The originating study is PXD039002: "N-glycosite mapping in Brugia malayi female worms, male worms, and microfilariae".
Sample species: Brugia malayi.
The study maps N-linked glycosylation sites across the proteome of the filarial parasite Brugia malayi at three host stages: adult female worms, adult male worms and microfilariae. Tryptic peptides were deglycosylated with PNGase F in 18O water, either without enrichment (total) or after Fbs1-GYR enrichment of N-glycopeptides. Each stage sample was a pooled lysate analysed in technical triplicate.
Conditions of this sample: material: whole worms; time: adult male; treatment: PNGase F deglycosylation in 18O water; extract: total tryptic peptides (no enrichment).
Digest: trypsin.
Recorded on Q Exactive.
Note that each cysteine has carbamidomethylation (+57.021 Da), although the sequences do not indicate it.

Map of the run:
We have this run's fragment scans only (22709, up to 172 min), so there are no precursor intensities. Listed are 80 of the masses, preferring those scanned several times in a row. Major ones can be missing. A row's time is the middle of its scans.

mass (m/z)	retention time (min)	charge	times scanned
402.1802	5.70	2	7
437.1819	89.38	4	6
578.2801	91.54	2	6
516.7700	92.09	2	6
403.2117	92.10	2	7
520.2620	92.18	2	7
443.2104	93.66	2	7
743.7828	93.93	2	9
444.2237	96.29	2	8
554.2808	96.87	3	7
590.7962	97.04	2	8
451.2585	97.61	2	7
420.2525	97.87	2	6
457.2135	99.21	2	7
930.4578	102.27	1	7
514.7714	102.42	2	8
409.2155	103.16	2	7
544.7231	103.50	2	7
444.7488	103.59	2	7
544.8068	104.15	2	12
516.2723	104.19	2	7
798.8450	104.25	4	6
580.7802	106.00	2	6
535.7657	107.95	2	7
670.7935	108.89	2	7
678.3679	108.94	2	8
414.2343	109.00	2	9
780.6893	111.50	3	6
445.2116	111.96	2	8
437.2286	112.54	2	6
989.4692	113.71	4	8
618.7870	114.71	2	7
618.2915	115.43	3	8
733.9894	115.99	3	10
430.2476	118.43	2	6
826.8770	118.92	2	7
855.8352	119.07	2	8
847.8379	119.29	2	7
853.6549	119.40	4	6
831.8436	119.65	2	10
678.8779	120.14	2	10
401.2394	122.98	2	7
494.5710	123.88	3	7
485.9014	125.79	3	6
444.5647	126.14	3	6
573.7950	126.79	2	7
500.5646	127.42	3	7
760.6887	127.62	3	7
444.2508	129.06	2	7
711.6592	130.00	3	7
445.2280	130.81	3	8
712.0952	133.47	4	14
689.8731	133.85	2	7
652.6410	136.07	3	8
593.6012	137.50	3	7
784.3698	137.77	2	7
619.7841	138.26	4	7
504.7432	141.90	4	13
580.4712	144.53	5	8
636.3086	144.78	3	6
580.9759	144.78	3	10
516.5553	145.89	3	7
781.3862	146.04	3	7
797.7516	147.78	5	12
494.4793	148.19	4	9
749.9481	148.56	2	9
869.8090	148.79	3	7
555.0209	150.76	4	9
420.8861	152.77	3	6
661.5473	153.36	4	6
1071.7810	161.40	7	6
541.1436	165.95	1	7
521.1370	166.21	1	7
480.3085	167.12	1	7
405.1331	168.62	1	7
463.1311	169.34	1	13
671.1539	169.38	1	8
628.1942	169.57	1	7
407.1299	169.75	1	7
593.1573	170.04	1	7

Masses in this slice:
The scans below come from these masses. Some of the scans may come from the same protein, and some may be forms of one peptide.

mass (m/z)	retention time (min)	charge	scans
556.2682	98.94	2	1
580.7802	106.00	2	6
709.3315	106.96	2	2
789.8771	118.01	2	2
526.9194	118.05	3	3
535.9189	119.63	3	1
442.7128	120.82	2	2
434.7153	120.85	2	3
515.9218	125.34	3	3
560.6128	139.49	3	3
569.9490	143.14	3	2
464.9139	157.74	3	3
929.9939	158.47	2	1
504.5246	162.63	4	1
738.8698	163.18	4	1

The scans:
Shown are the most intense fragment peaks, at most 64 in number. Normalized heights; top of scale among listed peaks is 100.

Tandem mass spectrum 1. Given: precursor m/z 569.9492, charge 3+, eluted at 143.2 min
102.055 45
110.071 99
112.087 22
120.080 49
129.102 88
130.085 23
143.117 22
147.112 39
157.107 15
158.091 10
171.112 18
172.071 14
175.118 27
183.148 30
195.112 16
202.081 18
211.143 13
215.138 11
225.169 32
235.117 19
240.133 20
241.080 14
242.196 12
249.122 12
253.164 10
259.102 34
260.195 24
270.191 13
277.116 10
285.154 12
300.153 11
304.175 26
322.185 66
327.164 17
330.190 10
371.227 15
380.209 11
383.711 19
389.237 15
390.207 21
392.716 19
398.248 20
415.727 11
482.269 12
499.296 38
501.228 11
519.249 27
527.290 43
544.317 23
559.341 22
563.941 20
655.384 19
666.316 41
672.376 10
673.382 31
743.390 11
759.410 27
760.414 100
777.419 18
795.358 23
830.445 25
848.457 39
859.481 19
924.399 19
Likeliest peptide: RIQEKEEEFENTR - 0.99
From: BMA-UNC-54 (bma-unc-54.2, A0A0K0JD94)
Peak identities: 120.080 = F immonium | 102.055 = E immonium | 527.290 = b4 | 666.316 = y5 | 499.296 = a4 | 175.118 = y1 | 519.249 = y4 | 795.358 = y6 | 112.087 = R-NH3 immonium | 390.207 = y3 | 398.248 = b3 | 563.941 = parent-H2O³⁺ | 655.384 = b5 | 924.399 = y7 | 383.711 = b6-H2O²⁺ | 392.716 = b6²⁺ | 157.107 = y1-H2O | 270.191 = b2 | 242.196 = a2 | 158.091 = y1-NH3 | 253.164 = b2-NH3
Probably co-isolated: AIHPIGTSAVSNGIEIK (3+), giving 147.112 = y1 | 260.195 = y2 | 322.185 = b3 | 389.237 = y3 | 559.341 = y5 | 673.382 = y6 | 760.414 = y7 | 777.419 = b8 | 848.457 = b9 | 859.481 = y8

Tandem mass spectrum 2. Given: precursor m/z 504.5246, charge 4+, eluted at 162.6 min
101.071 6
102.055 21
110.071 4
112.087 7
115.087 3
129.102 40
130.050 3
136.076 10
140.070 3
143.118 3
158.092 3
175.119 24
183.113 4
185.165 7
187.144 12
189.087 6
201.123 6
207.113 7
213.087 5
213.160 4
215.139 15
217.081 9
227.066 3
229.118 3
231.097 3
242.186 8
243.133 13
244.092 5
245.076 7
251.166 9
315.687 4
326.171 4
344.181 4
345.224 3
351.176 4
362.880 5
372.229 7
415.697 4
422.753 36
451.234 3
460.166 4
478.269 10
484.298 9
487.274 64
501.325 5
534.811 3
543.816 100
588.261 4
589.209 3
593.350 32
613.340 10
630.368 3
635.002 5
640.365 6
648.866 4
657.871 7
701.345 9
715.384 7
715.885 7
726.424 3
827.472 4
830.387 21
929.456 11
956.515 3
Likeliest peptide: LKSEQDEVLETIEGLRR - 0.98
From: BMA-UNC-54 (bma-unc-54.2, A0A0K0JD94)
Peak identities: 543.816 = y9²⁺ | 487.274 = y8²⁺ | 422.753 = y7²⁺ | 593.350 = y10²⁺ | 175.119 = y1 | 102.055 = E immonium | 830.387 = b7 | 215.139 = internal TI | 243.133 = internal LE | 187.144 = internal TI-CO | 929.456 = b8 | 613.340 = y5-NH3 | 478.269 = y8-H2O²⁺ | 217.081 = internal SE | 701.345 = b6 | 484.298 = y4-NH3 | 251.166 = y4²⁺ | 242.186 = b2 | 372.229 = y6²⁺ | 245.076 = internal DE | 657.871 = y11²⁺ | 112.087 = R-NH3 immonium | 715.885 = y12²⁺ isotope | 715.384 = y12²⁺ | 185.165 = internal VL-CO | 101.071 = Q immonium | 201.123 = internal EV-CO | 189.087 = internal SE-CO | 362.880 = y9³⁺ | 501.325 = y4 | 213.087 = internal ET-H2O | 244.092 = internal QD | 351.176 = b6²⁺ | 415.697 = b7²⁺ | 326.171 = internal LET-H2O | 827.472 = y7-NH3 | 344.181 = internal LET | 648.866 = y11-H2O²⁺ | 460.166 = internal SEQD | 315.687 = y5²⁺ | 213.160 = internal VL | 630.368 = y5 | 956.515 = y8-NH3 | 534.811 = y9-H2O²⁺ | 726.424 = y6-NH3 | 158.092 = y1-NH3 | 229.118 = internal EV | 231.097 = internal ET | 227.066 = internal DE-H2O

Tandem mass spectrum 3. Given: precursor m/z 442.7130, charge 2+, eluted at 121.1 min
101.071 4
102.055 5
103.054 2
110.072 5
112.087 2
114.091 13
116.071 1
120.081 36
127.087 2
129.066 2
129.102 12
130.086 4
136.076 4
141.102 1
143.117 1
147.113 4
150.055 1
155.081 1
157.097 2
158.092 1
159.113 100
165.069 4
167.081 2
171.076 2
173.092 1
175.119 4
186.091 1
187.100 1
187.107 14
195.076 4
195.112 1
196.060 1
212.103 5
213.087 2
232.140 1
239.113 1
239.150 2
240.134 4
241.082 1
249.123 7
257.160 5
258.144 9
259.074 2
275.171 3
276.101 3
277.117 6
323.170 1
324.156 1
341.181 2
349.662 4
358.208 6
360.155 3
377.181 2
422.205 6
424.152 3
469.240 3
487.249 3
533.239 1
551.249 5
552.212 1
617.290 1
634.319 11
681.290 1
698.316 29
Likeliest peptide: SVFEM(ox)QK - 0.99
From: BMA-UNC-54 (bma-unc-54.2, A0A0K0JD94)
Peak identities: 159.113 = a2 | 120.081 = F immonium | 698.316 = y5 | 187.107 = b2 | 129.102 = y1-H2O | 634.319 = y5-CH4SO | 258.144 = y2-NH3 | 249.123 = internal FE-CO | 358.208 = y3-CH4SO | 277.117 = internal FE | 422.205 = y3 | 551.249 = y4 | 257.160 = y2-H2O | 102.055 = E immonium | 147.113 = y1 | 130.086 = y1-NH3 | 349.662 = y5²⁺ | 101.071 = Q immonium | 487.249 = y4-CH4SO | 275.171 = y2 | 424.152 = internal FEM(ox) | 276.101 = internal M(ox)Q | 533.239 = y4-H2O | 552.212 = internal FEM(ox)Q | 681.290 = y5-NH3

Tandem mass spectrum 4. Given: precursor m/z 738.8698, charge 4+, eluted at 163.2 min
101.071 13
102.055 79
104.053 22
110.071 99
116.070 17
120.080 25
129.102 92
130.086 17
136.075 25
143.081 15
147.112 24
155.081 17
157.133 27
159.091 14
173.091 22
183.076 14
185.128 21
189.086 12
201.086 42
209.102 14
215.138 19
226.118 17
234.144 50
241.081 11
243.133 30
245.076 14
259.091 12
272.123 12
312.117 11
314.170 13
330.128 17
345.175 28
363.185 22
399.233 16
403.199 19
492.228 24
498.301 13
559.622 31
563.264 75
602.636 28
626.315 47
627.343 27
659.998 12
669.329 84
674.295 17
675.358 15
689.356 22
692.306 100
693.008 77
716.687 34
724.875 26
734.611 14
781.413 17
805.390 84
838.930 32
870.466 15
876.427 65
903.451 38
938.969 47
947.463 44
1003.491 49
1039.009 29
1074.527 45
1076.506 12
Likeliest peptide: RLEVEKDELQHALDEAEAALEAEESK - 0.99
From: BMA-UNC-54 (bma-unc-54.2, A0A0K0JD94)
Peak identities: 692.306 = y6 | 110.071 = H immonium | 129.102 = y1-H2O | 669.329 = b17³⁺ | 805.390 = y7 | 102.055 = E immonium | 693.008 = b18³⁺ | 563.264 = y5 | 876.427 = y8 | 234.144 = y2 | 1003.491 = b17²⁺ | 938.969 = b16²⁺ | 626.315 = b16³⁺ | 1074.527 = b19²⁺ | 947.463 = y9 | 201.086 = internal EA | 903.451 = b15²⁺ | 716.687 = b19³⁺ | 838.930 = b14²⁺ | 559.622 = b14³⁺ | 243.133 = internal LE | 1039.009 = b18²⁺ | 602.636 = b15³⁺ | 345.175 = y3-H2O | 627.343 = b5 | 157.133 = internal AL-CO | 724.875 = b12²⁺ | 492.228 = y4 | 147.112 = y1 | 689.356 = b11²⁺ | 363.185 = y3 | 173.091 = y3-H2O²⁺ | 185.128 = internal AL | 403.199 = y7²⁺ | 215.138 = internal LE-CO | 781.413 = b13²⁺ | 330.128 = internal EAE | 130.086 = y1-NH3 | 674.295 = y6-H2O | 399.233 = b3 | 143.081 = internal AA | 870.466 = b7 | 183.076 = internal EA-H2O | 209.102 = internal HA | 245.076 = internal DE | 734.611 = parent-NH3⁴⁺ | 314.170 = internal ALE | 101.071 = Q immonium | 498.301 = b4 | 1076.506 = y10 | 259.091 = internal EE | 272.123 = internal AEA | 312.117 = internal EAE-H2O | 241.081 = internal EE-H2O

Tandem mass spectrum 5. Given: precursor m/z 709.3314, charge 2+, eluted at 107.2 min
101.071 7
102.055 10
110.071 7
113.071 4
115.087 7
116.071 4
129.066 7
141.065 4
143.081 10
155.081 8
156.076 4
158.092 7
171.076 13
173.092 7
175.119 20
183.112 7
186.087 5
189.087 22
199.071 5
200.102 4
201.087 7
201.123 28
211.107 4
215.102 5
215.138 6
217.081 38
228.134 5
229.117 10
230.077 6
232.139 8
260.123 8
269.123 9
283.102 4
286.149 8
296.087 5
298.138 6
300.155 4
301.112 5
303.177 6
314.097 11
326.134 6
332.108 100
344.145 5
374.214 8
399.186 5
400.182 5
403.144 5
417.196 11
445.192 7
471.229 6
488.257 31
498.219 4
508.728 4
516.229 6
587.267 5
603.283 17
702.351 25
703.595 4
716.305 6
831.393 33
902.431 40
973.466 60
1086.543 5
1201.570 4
Likeliest peptide: TDDIAAEVDNAQR - 0.99
From: BMA-UNC-54 (bma-unc-54.2, A0A0K0JD94)
Peak identities: 332.108 = b3 | 973.466 = y9 | 902.431 = y8 | 217.081 = b2 | 831.393 = y7 | 488.257 = y4 | 201.123 = internal DI-CO | 702.351 = y6 | 189.087 = a2 | 175.119 = y1 | 603.283 = y5 | 417.196 = a4 | 314.097 = b3-H2O | 102.055 = E immonium | 143.081 = internal AA | 229.117 = internal DI | 286.149 = y2-NH3 | 374.214 = y3 | 158.092 = y1-NH3 | 173.092 = internal AE-CO | 445.192 = b4 | 115.087 = internal AA-CO | 201.087 = internal AE | 101.071 = Q immonium | 230.077 = internal DN | 303.177 = y2 | 516.229 = b5 | 716.305 = b7 | 471.229 = y4-NH3 | 199.071 = b2-H2O | 301.112 = internal DNA | 186.087 = internal NA | 344.145 = internal DDI | 400.182 = internal VDNA | 215.102 = internal VD | 587.267 = b6 | 1086.543 = y10 | 300.155 = internal DIA | 498.219 = b5-H2O | 200.102 = internal AQ | 1201.570 = y11

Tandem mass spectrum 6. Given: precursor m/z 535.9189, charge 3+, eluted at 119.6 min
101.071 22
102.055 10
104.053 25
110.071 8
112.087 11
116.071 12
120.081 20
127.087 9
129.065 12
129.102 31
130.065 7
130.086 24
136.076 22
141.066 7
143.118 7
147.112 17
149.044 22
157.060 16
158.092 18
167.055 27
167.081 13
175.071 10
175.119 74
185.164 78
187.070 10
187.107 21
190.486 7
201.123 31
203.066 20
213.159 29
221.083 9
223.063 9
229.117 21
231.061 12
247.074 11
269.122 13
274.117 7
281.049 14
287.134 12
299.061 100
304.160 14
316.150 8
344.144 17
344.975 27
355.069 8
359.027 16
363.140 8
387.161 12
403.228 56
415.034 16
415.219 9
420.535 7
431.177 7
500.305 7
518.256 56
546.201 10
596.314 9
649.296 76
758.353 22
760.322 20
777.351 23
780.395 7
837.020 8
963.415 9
Likeliest peptide: LVSDLDDAQMDVER - 0.99
From: BMA-UNC-54 (bma-unc-54.2, A0A0K0JD94)
Peak identities: 185.164 = a2 | 649.296 = y5 | 175.119 = y1 | 403.228 = y3 | 518.256 = y4 | 201.123 = internal DL-CO | 213.159 = b2 | 104.053 = M immonium | 777.351 = y6 | 758.353 = b7 | 101.071 = Q immonium | 187.107 = internal VS | 229.117 = internal DL | 760.322 = y6-NH3 | 203.066 = internal SD | 158.092 = y1-NH3 | 344.144 = internal DLD | 304.160 = y2 | 287.134 = y2-NH3 | 231.061 = internal DD | 112.087 = R-NH3 immonium | 247.074 = internal MD | 102.055 = E immonium | 175.071 = internal SD-CO | 187.070 = internal DA | 963.415 = y8 | 415.219 = b4 | 316.150 = y5-H2O²⁺ | 431.177 = internal SDLD

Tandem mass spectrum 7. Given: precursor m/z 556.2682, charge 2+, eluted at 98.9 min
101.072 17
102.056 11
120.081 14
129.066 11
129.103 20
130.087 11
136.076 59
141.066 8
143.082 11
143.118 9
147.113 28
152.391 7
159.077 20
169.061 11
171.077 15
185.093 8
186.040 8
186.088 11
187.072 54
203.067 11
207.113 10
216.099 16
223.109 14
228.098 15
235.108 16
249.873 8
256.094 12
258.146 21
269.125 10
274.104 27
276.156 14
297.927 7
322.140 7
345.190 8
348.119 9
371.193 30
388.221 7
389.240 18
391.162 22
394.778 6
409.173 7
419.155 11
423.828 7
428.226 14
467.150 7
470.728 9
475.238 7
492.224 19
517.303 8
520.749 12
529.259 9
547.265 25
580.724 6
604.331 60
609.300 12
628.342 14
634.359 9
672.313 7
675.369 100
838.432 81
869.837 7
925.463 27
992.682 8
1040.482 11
Likeliest peptide: AN(deam)SYASQLEK - 0.99
From: BMA-UNC-54 (bma-unc-54.2, A0A0K0JD94)
Peak identities: 675.369 = y6 | 838.432 = y7 | 604.331 = y5 | 136.076 = Y immonium | 187.072 = b2 | 371.193 = internal QLE | 147.113 = y1 | 925.463 = y8 | 274.104 = b3 | 547.265 = parent-H2O²⁺ | 258.146 = y2-H2O | 129.103 = y1-H2O | 159.077 = a2 | 389.240 = y3 | 101.072 = Q immonium | 216.099 = internal SQ | 235.108 = internal YA | 276.156 = y2 | 256.094 = b3-H2O | 520.749 = y9²⁺ | 203.067 = internal N(deam)S | 419.155 = b4-H2O | 169.061 = b2-H2O | 102.056 = E immonium | 130.087 = y1-NH3 | 207.113 = internal YA-CO | 517.303 = y4 | 322.140 = internal SYA | 409.173 = internal SYAS

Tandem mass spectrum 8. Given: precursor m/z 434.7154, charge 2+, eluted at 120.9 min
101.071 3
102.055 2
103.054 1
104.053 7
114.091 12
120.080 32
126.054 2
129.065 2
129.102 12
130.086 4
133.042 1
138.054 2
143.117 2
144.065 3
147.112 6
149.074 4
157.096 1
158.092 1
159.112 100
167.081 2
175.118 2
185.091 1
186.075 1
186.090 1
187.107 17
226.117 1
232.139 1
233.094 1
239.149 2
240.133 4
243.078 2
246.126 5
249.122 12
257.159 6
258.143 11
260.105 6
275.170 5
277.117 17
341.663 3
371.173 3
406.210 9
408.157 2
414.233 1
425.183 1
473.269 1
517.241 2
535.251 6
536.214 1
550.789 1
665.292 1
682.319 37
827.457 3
Against scan 3, the neutral mass is about 16.00 Da lighter. Recurring here: that scan's b2, y1 and y2. Shifted by that mass, divided by the ion's charge: that scan's y3 to 406.210, y4 to 535.251, y5 to 682.319, y5²⁺ to 341.663.
Likeliest peptide: SVFEMQK - 0.99
From: BMA-UNC-54 (bma-unc-54.2, A0A0K0JD94)
Peak identities: 159.112 = a2 | 682.319 = y5 | 120.080 = F immonium | 277.117 = internal FE | 187.107 = b2 | 129.102 = y1-H2O | 249.122 = internal FE-CO | 258.143 = y2-NH3 | 406.210 = y3 | 104.053 = M immonium | 257.159 = y2-H2O | 535.251 = y4 | 260.105 = internal MQ | 147.112 = y1 | 275.170 = y2 | 130.086 = y1-NH3 | 341.663 = y5²⁺ | 101.071 = Q immonium | 408.157 = internal FEM | 517.241 = y4-H2O | 102.055 = E immonium | 536.214 = internal FEMQ | 665.292 = y5-NH3

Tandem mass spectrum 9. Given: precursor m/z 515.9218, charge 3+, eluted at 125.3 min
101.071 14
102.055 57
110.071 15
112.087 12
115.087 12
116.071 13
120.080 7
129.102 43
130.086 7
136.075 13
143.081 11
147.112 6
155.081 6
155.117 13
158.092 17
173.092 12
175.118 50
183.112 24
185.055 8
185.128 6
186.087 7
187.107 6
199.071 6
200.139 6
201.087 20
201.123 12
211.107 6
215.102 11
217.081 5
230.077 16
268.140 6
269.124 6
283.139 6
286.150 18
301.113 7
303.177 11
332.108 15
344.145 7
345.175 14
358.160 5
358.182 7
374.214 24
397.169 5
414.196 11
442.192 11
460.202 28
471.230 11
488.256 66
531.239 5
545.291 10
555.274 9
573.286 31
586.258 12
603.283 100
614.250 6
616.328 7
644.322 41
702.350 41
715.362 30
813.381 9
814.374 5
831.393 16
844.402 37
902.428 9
Against scan 5, this peptide measures about 128.10 Da heavier. Shared peaks include that scan's y1, y2, y3, y4, y5, y6, y7 and y8. Shifted by that mass: scan 5's b2 to 345.175 (b3 here), b3 to 460.202 (b4 here), b4 to 573.286 (b5 here), b5 to 644.322 (b6 here), b6 to 715.362 (b7 here).
Likeliest peptide: KTDDIAAEVDNAQR - 0.99
From: BMA-UNC-54 (bma-unc-54.2, A0A0K0JD94)
Peak identities: 603.283 = y5 | 488.256 = y4 | 102.055 = E immonium | 175.118 = y1 | 702.350 = y6 | 644.322 = b6 | 844.402 = b8 | 573.286 = b5 | 715.362 = b7 | 460.202 = b4 | 374.214 = y3 | 201.087 = internal AE | 286.150 = y2-NH3 | 158.092 = y1-NH3 | 230.077 = internal DN | 831.393 = y7 | 332.108 = internal TDD | 101.071 = Q immonium | 345.175 = b3 | 115.087 = internal AA-CO | 586.258 = y5-NH3 | 112.087 = R-NH3 immonium | 173.092 = b3²⁺ | 471.230 = y4-NH3 | 143.081 = internal AA | 442.192 = b4-H2O | 303.177 = y2 | 215.102 = internal VD | 545.291 = a5 | 902.428 = y8 | 813.381 = y7-H2O | 555.274 = b5-H2O | 616.328 = a6 | 301.113 = internal DNA | 344.145 = internal DDI | 358.182 = b7²⁺ | 186.087 = internal NA | 185.128 = internal IA | 187.107 = internal VD-CO | 199.071 = internal TD-H2O | 217.081 = internal TD

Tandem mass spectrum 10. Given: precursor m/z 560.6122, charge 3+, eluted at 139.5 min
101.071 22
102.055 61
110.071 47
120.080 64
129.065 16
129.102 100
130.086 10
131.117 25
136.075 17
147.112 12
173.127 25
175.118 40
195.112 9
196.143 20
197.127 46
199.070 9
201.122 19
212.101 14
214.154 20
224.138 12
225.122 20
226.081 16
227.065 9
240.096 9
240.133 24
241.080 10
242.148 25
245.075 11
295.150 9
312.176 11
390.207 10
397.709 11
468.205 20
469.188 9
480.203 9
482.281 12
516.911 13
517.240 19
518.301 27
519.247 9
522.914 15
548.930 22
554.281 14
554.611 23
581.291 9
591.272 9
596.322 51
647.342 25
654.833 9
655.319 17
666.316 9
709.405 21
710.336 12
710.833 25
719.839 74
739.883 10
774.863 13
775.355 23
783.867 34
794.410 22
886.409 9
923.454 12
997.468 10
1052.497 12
Likeliest peptide: IQEKEEEFENTRK - 0.99
From: BMA-UNC-54 (bma-unc-54.2, A0A0K0JD94)
Peak identities: 129.102 = y1-H2O | 719.839 = y11²⁺ | 120.080 = F immonium | 102.055 = E immonium | 783.867 = y12²⁺ | 518.301 = y4 | 710.833 = y11-H2O²⁺ | 242.148 = b2 | 647.342 = y5 | 775.355 = y12-NH3²⁺ | 794.410 = y6 | 101.071 = Q immonium | 214.154 = a2 | 225.122 = b2-NH3 | 517.240 = b8²⁺ | 655.319 = y10²⁺ | 522.914 = y12³⁺ | 774.863 = y12-H2O²⁺ | 224.138 = b2-H2O | 1052.497 = y8 | 147.112 = y1 | 923.454 = y7 | 397.709 = y6²⁺ | 130.086 = y1-NH3 | 591.272 = y9²⁺ | 886.409 = b7

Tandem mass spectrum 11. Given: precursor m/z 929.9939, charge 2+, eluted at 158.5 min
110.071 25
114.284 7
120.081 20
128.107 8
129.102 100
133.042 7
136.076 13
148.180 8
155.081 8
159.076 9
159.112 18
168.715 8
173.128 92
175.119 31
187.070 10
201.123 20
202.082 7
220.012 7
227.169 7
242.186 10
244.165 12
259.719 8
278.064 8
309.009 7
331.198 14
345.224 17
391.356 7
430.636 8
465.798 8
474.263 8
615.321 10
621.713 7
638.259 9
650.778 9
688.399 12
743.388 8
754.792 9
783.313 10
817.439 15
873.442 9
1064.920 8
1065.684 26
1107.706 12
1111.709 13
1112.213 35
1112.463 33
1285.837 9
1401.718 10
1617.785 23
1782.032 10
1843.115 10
Relative to scan 2, this peptide measures about 156.10 Da lighter. Recurring here: that scan's b2 and y1. Moved by the same mass: scan 2's y4 to 345.224 (y3 here), y5 to 474.263 (y4 here).
Likeliest peptide: LKSEQDEVLETIEGLR - 0.99
From: BMA-UNC-54 (bma-unc-54.2, A0A0K0JD94)
Peak identities: 175.119 = y1 | 1617.785 = y14 | 345.224 = y3 | 817.439 = y7 | 688.399 = y6 | 1401.718 = y12 | 242.186 = b2 | 873.442 = y15²⁺ | 474.263 = y4

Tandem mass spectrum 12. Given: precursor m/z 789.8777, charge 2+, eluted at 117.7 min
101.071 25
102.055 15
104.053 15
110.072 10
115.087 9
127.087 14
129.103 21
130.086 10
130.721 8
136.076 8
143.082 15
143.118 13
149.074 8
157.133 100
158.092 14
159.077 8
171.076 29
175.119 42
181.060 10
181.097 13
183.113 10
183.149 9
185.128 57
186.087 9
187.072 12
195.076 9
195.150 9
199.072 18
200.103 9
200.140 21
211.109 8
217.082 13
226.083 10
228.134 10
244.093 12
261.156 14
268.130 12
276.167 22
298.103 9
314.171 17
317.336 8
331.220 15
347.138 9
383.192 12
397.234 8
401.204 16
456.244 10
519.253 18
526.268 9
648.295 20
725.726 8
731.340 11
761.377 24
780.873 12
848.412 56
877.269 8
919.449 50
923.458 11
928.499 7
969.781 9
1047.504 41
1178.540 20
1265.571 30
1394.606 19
Likeliest peptide: AIESMQASLENETR - 0.99
From: BMA-UNC-54 (bma-unc-54.2, A0A0K0JD94)
Peak identities: 157.133 = a2 | 185.128 = b2 | 848.412 = y7 | 919.449 = y8 | 175.119 = y1 | 1047.504 = y9 | 1265.571 = y11 | 101.071 = Q immonium | 761.377 = y6 | 276.167 = y2 | 1178.540 = y10 | 648.295 = y5 | 519.253 = y4 | 199.072 = internal ES-H2O | 314.171 = b3 | 401.204 = b4 | 104.053 = M immonium | 102.055 = E immonium | 158.092 = y1-NH3 | 217.082 = internal ES | 383.192 = b4-H2O | 244.093 = internal EN | 780.873 = parent-H2O²⁺ | 731.340 = b7 | 226.083 = internal EN-H2O | 347.138 = internal SMQ | 200.103 = internal QA | 159.077 = internal AS

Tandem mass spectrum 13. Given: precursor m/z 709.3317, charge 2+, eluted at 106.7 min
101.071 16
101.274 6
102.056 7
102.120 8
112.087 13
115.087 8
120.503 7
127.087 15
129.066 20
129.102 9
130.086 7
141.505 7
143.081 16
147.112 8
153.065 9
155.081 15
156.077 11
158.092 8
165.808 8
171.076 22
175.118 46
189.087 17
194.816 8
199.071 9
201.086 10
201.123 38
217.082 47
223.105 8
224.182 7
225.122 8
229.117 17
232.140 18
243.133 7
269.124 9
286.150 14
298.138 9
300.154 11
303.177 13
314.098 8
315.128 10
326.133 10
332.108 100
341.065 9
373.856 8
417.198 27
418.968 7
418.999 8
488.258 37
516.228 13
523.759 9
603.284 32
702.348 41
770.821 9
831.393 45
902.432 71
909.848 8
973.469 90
The same precursor as scan 5. Recurring here: scan 5's y1, y2, y4, y5, y6, y7, y8 and y9.
Likeliest peptide: TDDIAAEVDNAQR - 0.99
From: BMA-UNC-54 (bma-unc-54.2, A0A0K0JD94)
Peak identities: 332.108 = b3 | 973.469 = y9 | 902.432 = y8 | 217.082 = b2 | 175.118 = y1 | 831.393 = y7 | 702.348 = y6 | 201.123 = internal DI-CO | 488.258 = y4 | 603.284 = y5 | 189.087 = a2 | 229.117 = internal DI | 101.071 = Q immonium | 143.081 = internal AA | 286.150 = y2-NH3 | 112.087 = R-NH3 immonium | 516.228 = b5 | 303.177 = y2 | 300.154 = internal DIA | 201.086 = internal AE | 199.071 = b2-H2O | 158.092 = y1-NH3 | 314.098 = b3-H2O | 115.087 = internal AA-CO | 102.056 = E immonium

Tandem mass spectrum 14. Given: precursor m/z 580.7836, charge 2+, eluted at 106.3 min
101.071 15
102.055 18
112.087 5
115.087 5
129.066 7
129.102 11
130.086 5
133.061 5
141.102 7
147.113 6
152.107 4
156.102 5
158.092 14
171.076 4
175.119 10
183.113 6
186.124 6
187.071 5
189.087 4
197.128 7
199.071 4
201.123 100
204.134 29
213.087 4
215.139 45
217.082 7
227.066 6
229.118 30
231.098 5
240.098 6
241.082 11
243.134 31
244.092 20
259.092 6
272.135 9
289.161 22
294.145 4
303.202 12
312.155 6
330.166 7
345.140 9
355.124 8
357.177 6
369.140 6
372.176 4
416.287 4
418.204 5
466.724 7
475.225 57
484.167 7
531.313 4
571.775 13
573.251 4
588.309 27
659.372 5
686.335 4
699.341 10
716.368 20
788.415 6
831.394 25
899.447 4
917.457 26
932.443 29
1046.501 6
Likeliest peptide: DLTDQLGEGGR - 0.99
From: BMA-UNC-54 (bma-unc-54.2, A0A0K0JD94)
Peak identities: 201.123 = a2 | 475.225 = y5 | 215.139 = internal LT | 229.118 = b2 | 932.443 = y9 | 588.309 = y6 | 831.394 = y8 | 289.161 = y3 | 244.092 = internal DQ | 716.368 = y7 | 102.055 = E immonium | 101.071 = Q immonium | 158.092 = y1-NH3 | 571.775 = parent-H2O²⁺ | 175.119 = y1 | 699.341 = y7-NH3 | 345.140 = internal TDQ | 272.135 = y3-NH3 | 217.082 = internal TD | 197.128 = internal LT-H2O | 466.724 = y9²⁺ | 330.166 = b3 | 357.177 = internal DQL | 312.155 = b3-H2O | 418.204 = y4 | 187.071 = internal GE | 112.087 = R-NH3 immonium | 189.087 = internal TD-CO | 199.071 = internal TD-H2O | 573.251 = b5 | 686.335 = b6
Probably co-isolated: LEEEQDLVGK (2+), giving 147.113 = y1 | 204.134 = y2 | 243.134 = b2 | 303.202 = y3 | 372.176 = b3 | 416.287 = y4 | 531.313 = y5 | 659.372 = y6 | 788.415 = y7 | 917.457 = y8 | 1046.501 = y9

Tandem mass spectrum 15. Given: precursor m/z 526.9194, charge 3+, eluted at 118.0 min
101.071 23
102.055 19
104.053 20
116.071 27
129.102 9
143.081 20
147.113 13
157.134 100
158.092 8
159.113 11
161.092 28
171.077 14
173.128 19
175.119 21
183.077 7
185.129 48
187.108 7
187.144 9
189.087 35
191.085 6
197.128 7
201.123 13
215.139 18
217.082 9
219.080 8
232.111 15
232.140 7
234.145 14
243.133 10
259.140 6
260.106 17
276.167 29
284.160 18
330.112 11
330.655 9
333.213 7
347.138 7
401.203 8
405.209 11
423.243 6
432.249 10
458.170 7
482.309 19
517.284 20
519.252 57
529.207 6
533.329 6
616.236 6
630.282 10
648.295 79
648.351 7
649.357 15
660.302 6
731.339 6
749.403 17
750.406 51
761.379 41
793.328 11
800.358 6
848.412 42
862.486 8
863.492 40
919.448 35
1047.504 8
Same neutral mass as scan 12, in a different charge state and at about the same time. The peaks in common include that scan's y1, y2, y4, y5, y6, y7, y8 and y9.
Likeliest peptide: AIESMQASLENETR - 0.99
From: BMA-UNC-54 (bma-unc-54.2, A0A0K0JD94)
Peak identities: 157.134 = a2 | 648.295 = y5 | 519.252 = y4 | 185.129 = b2 | 848.412 = y7 | 761.379 = y6 | 919.448 = y8 | 276.167 = y2 | 101.071 = Q immonium | 175.119 = y1 | 104.053 = M immonium | 102.055 = E immonium | 173.128 = internal SL-CO | 215.139 = internal IE-CO | 260.106 = internal MQ | 232.111 = internal MQ-CO | 201.123 = internal SL | 405.209 = y3 | 243.133 = internal IE | 630.282 = y5-H2O | 217.082 = internal ES | 401.203 = b4 | 1047.504 = y9 | 158.092 = y1-NH3 | 219.080 = internal SM | 347.138 = internal SMQ | 731.339 = b7 | 259.140 = y2-NH3 | 660.302 = b6 | 800.358 = b8-H2O | 191.085 = internal SM-CO
Probably co-isolated: STLTDSLVSK (2+), giving 147.113 = y1 | 189.087 = b2 | 234.145 = y2 | 333.213 = y3 | 533.329 = y5 | 749.403 = y7 | 862.486 = y8

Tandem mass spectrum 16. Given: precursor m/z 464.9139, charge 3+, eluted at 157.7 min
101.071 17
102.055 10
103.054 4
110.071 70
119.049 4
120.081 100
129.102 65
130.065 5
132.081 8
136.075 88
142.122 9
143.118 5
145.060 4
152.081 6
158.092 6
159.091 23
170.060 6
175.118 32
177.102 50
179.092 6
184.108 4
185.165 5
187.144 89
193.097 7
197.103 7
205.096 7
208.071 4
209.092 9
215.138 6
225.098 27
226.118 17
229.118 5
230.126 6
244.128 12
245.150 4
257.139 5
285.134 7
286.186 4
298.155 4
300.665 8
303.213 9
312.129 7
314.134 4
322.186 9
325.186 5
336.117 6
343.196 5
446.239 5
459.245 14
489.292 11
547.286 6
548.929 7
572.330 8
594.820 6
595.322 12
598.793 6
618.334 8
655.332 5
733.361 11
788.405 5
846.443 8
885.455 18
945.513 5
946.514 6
Likeliest peptide: GFDKVIDEWKR - 0.99
From: BMA-UNC-54 (bma-unc-54.2, A0A0K0JD94)
Peak identities: 120.081 = F immonium | 177.102 = a2 | 175.118 = y1 | 159.091 = W immonium | 733.361 = y5 | 489.292 = y3 | 102.055 = E immonium | 303.213 = y2 | 618.334 = y4 | 846.443 = y6 | 300.665 = y4-H2O²⁺ | 205.096 = b2 | 158.092 = y1-NH3 | 946.514 = y7 isotope | 547.286 = b5 | 594.820 = y9²⁺ | 945.513 = y7 | 343.196 = internal DKV | 286.186 = y2-NH3 | 245.150 = y3²⁺

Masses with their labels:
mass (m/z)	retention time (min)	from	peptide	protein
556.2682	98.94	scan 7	AN(deam)SYASQLEK	bma-unc-54.2
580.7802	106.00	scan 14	DLTDQLGEGGR	bma-unc-54.2
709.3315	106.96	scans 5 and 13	TDDIAAEVDNAQR	bma-unc-54.2
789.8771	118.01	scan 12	AIESMQASLENETR	bma-unc-54.2
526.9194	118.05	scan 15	AIESMQASLENETR	bma-unc-54.2
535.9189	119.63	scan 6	LVSDLDDAQMDVER	bma-unc-54.2
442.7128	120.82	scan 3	SVFEM(ox)QK	bma-unc-54.2
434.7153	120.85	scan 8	SVFEMQK	bma-unc-54.2
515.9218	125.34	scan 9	KTDDIAAEVDNAQR	bma-unc-54.2
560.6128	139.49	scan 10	IQEKEEEFENTRK	bma-unc-54.2
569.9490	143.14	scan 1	RIQEKEEEFENTR	bma-unc-54.2
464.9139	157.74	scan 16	GFDKVIDEWKR	bma-unc-54.2
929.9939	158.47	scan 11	LKSEQDEVLETIEGLR	bma-unc-54.2
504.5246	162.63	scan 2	LKSEQDEVLETIEGLRR	bma-unc-54.2
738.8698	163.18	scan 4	RLEVEKDELQHALDEAEAALEAEESK	bma-unc-54.2

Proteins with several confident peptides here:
- Scans 1, 2, 3, 4, 5, 6, 7, 8, 9, 10, 11, 12, 13, 14, 15 and 16: 13 peptides of BMA-UNC-54 (bma-unc-54.2, A0A0K0JD94). These scans cover residues 1428-1451, 1455-1479, 1491-1507, 1518-1535, 1539-1564, 1582-1595 and 1600-1613 of its 1957 residues.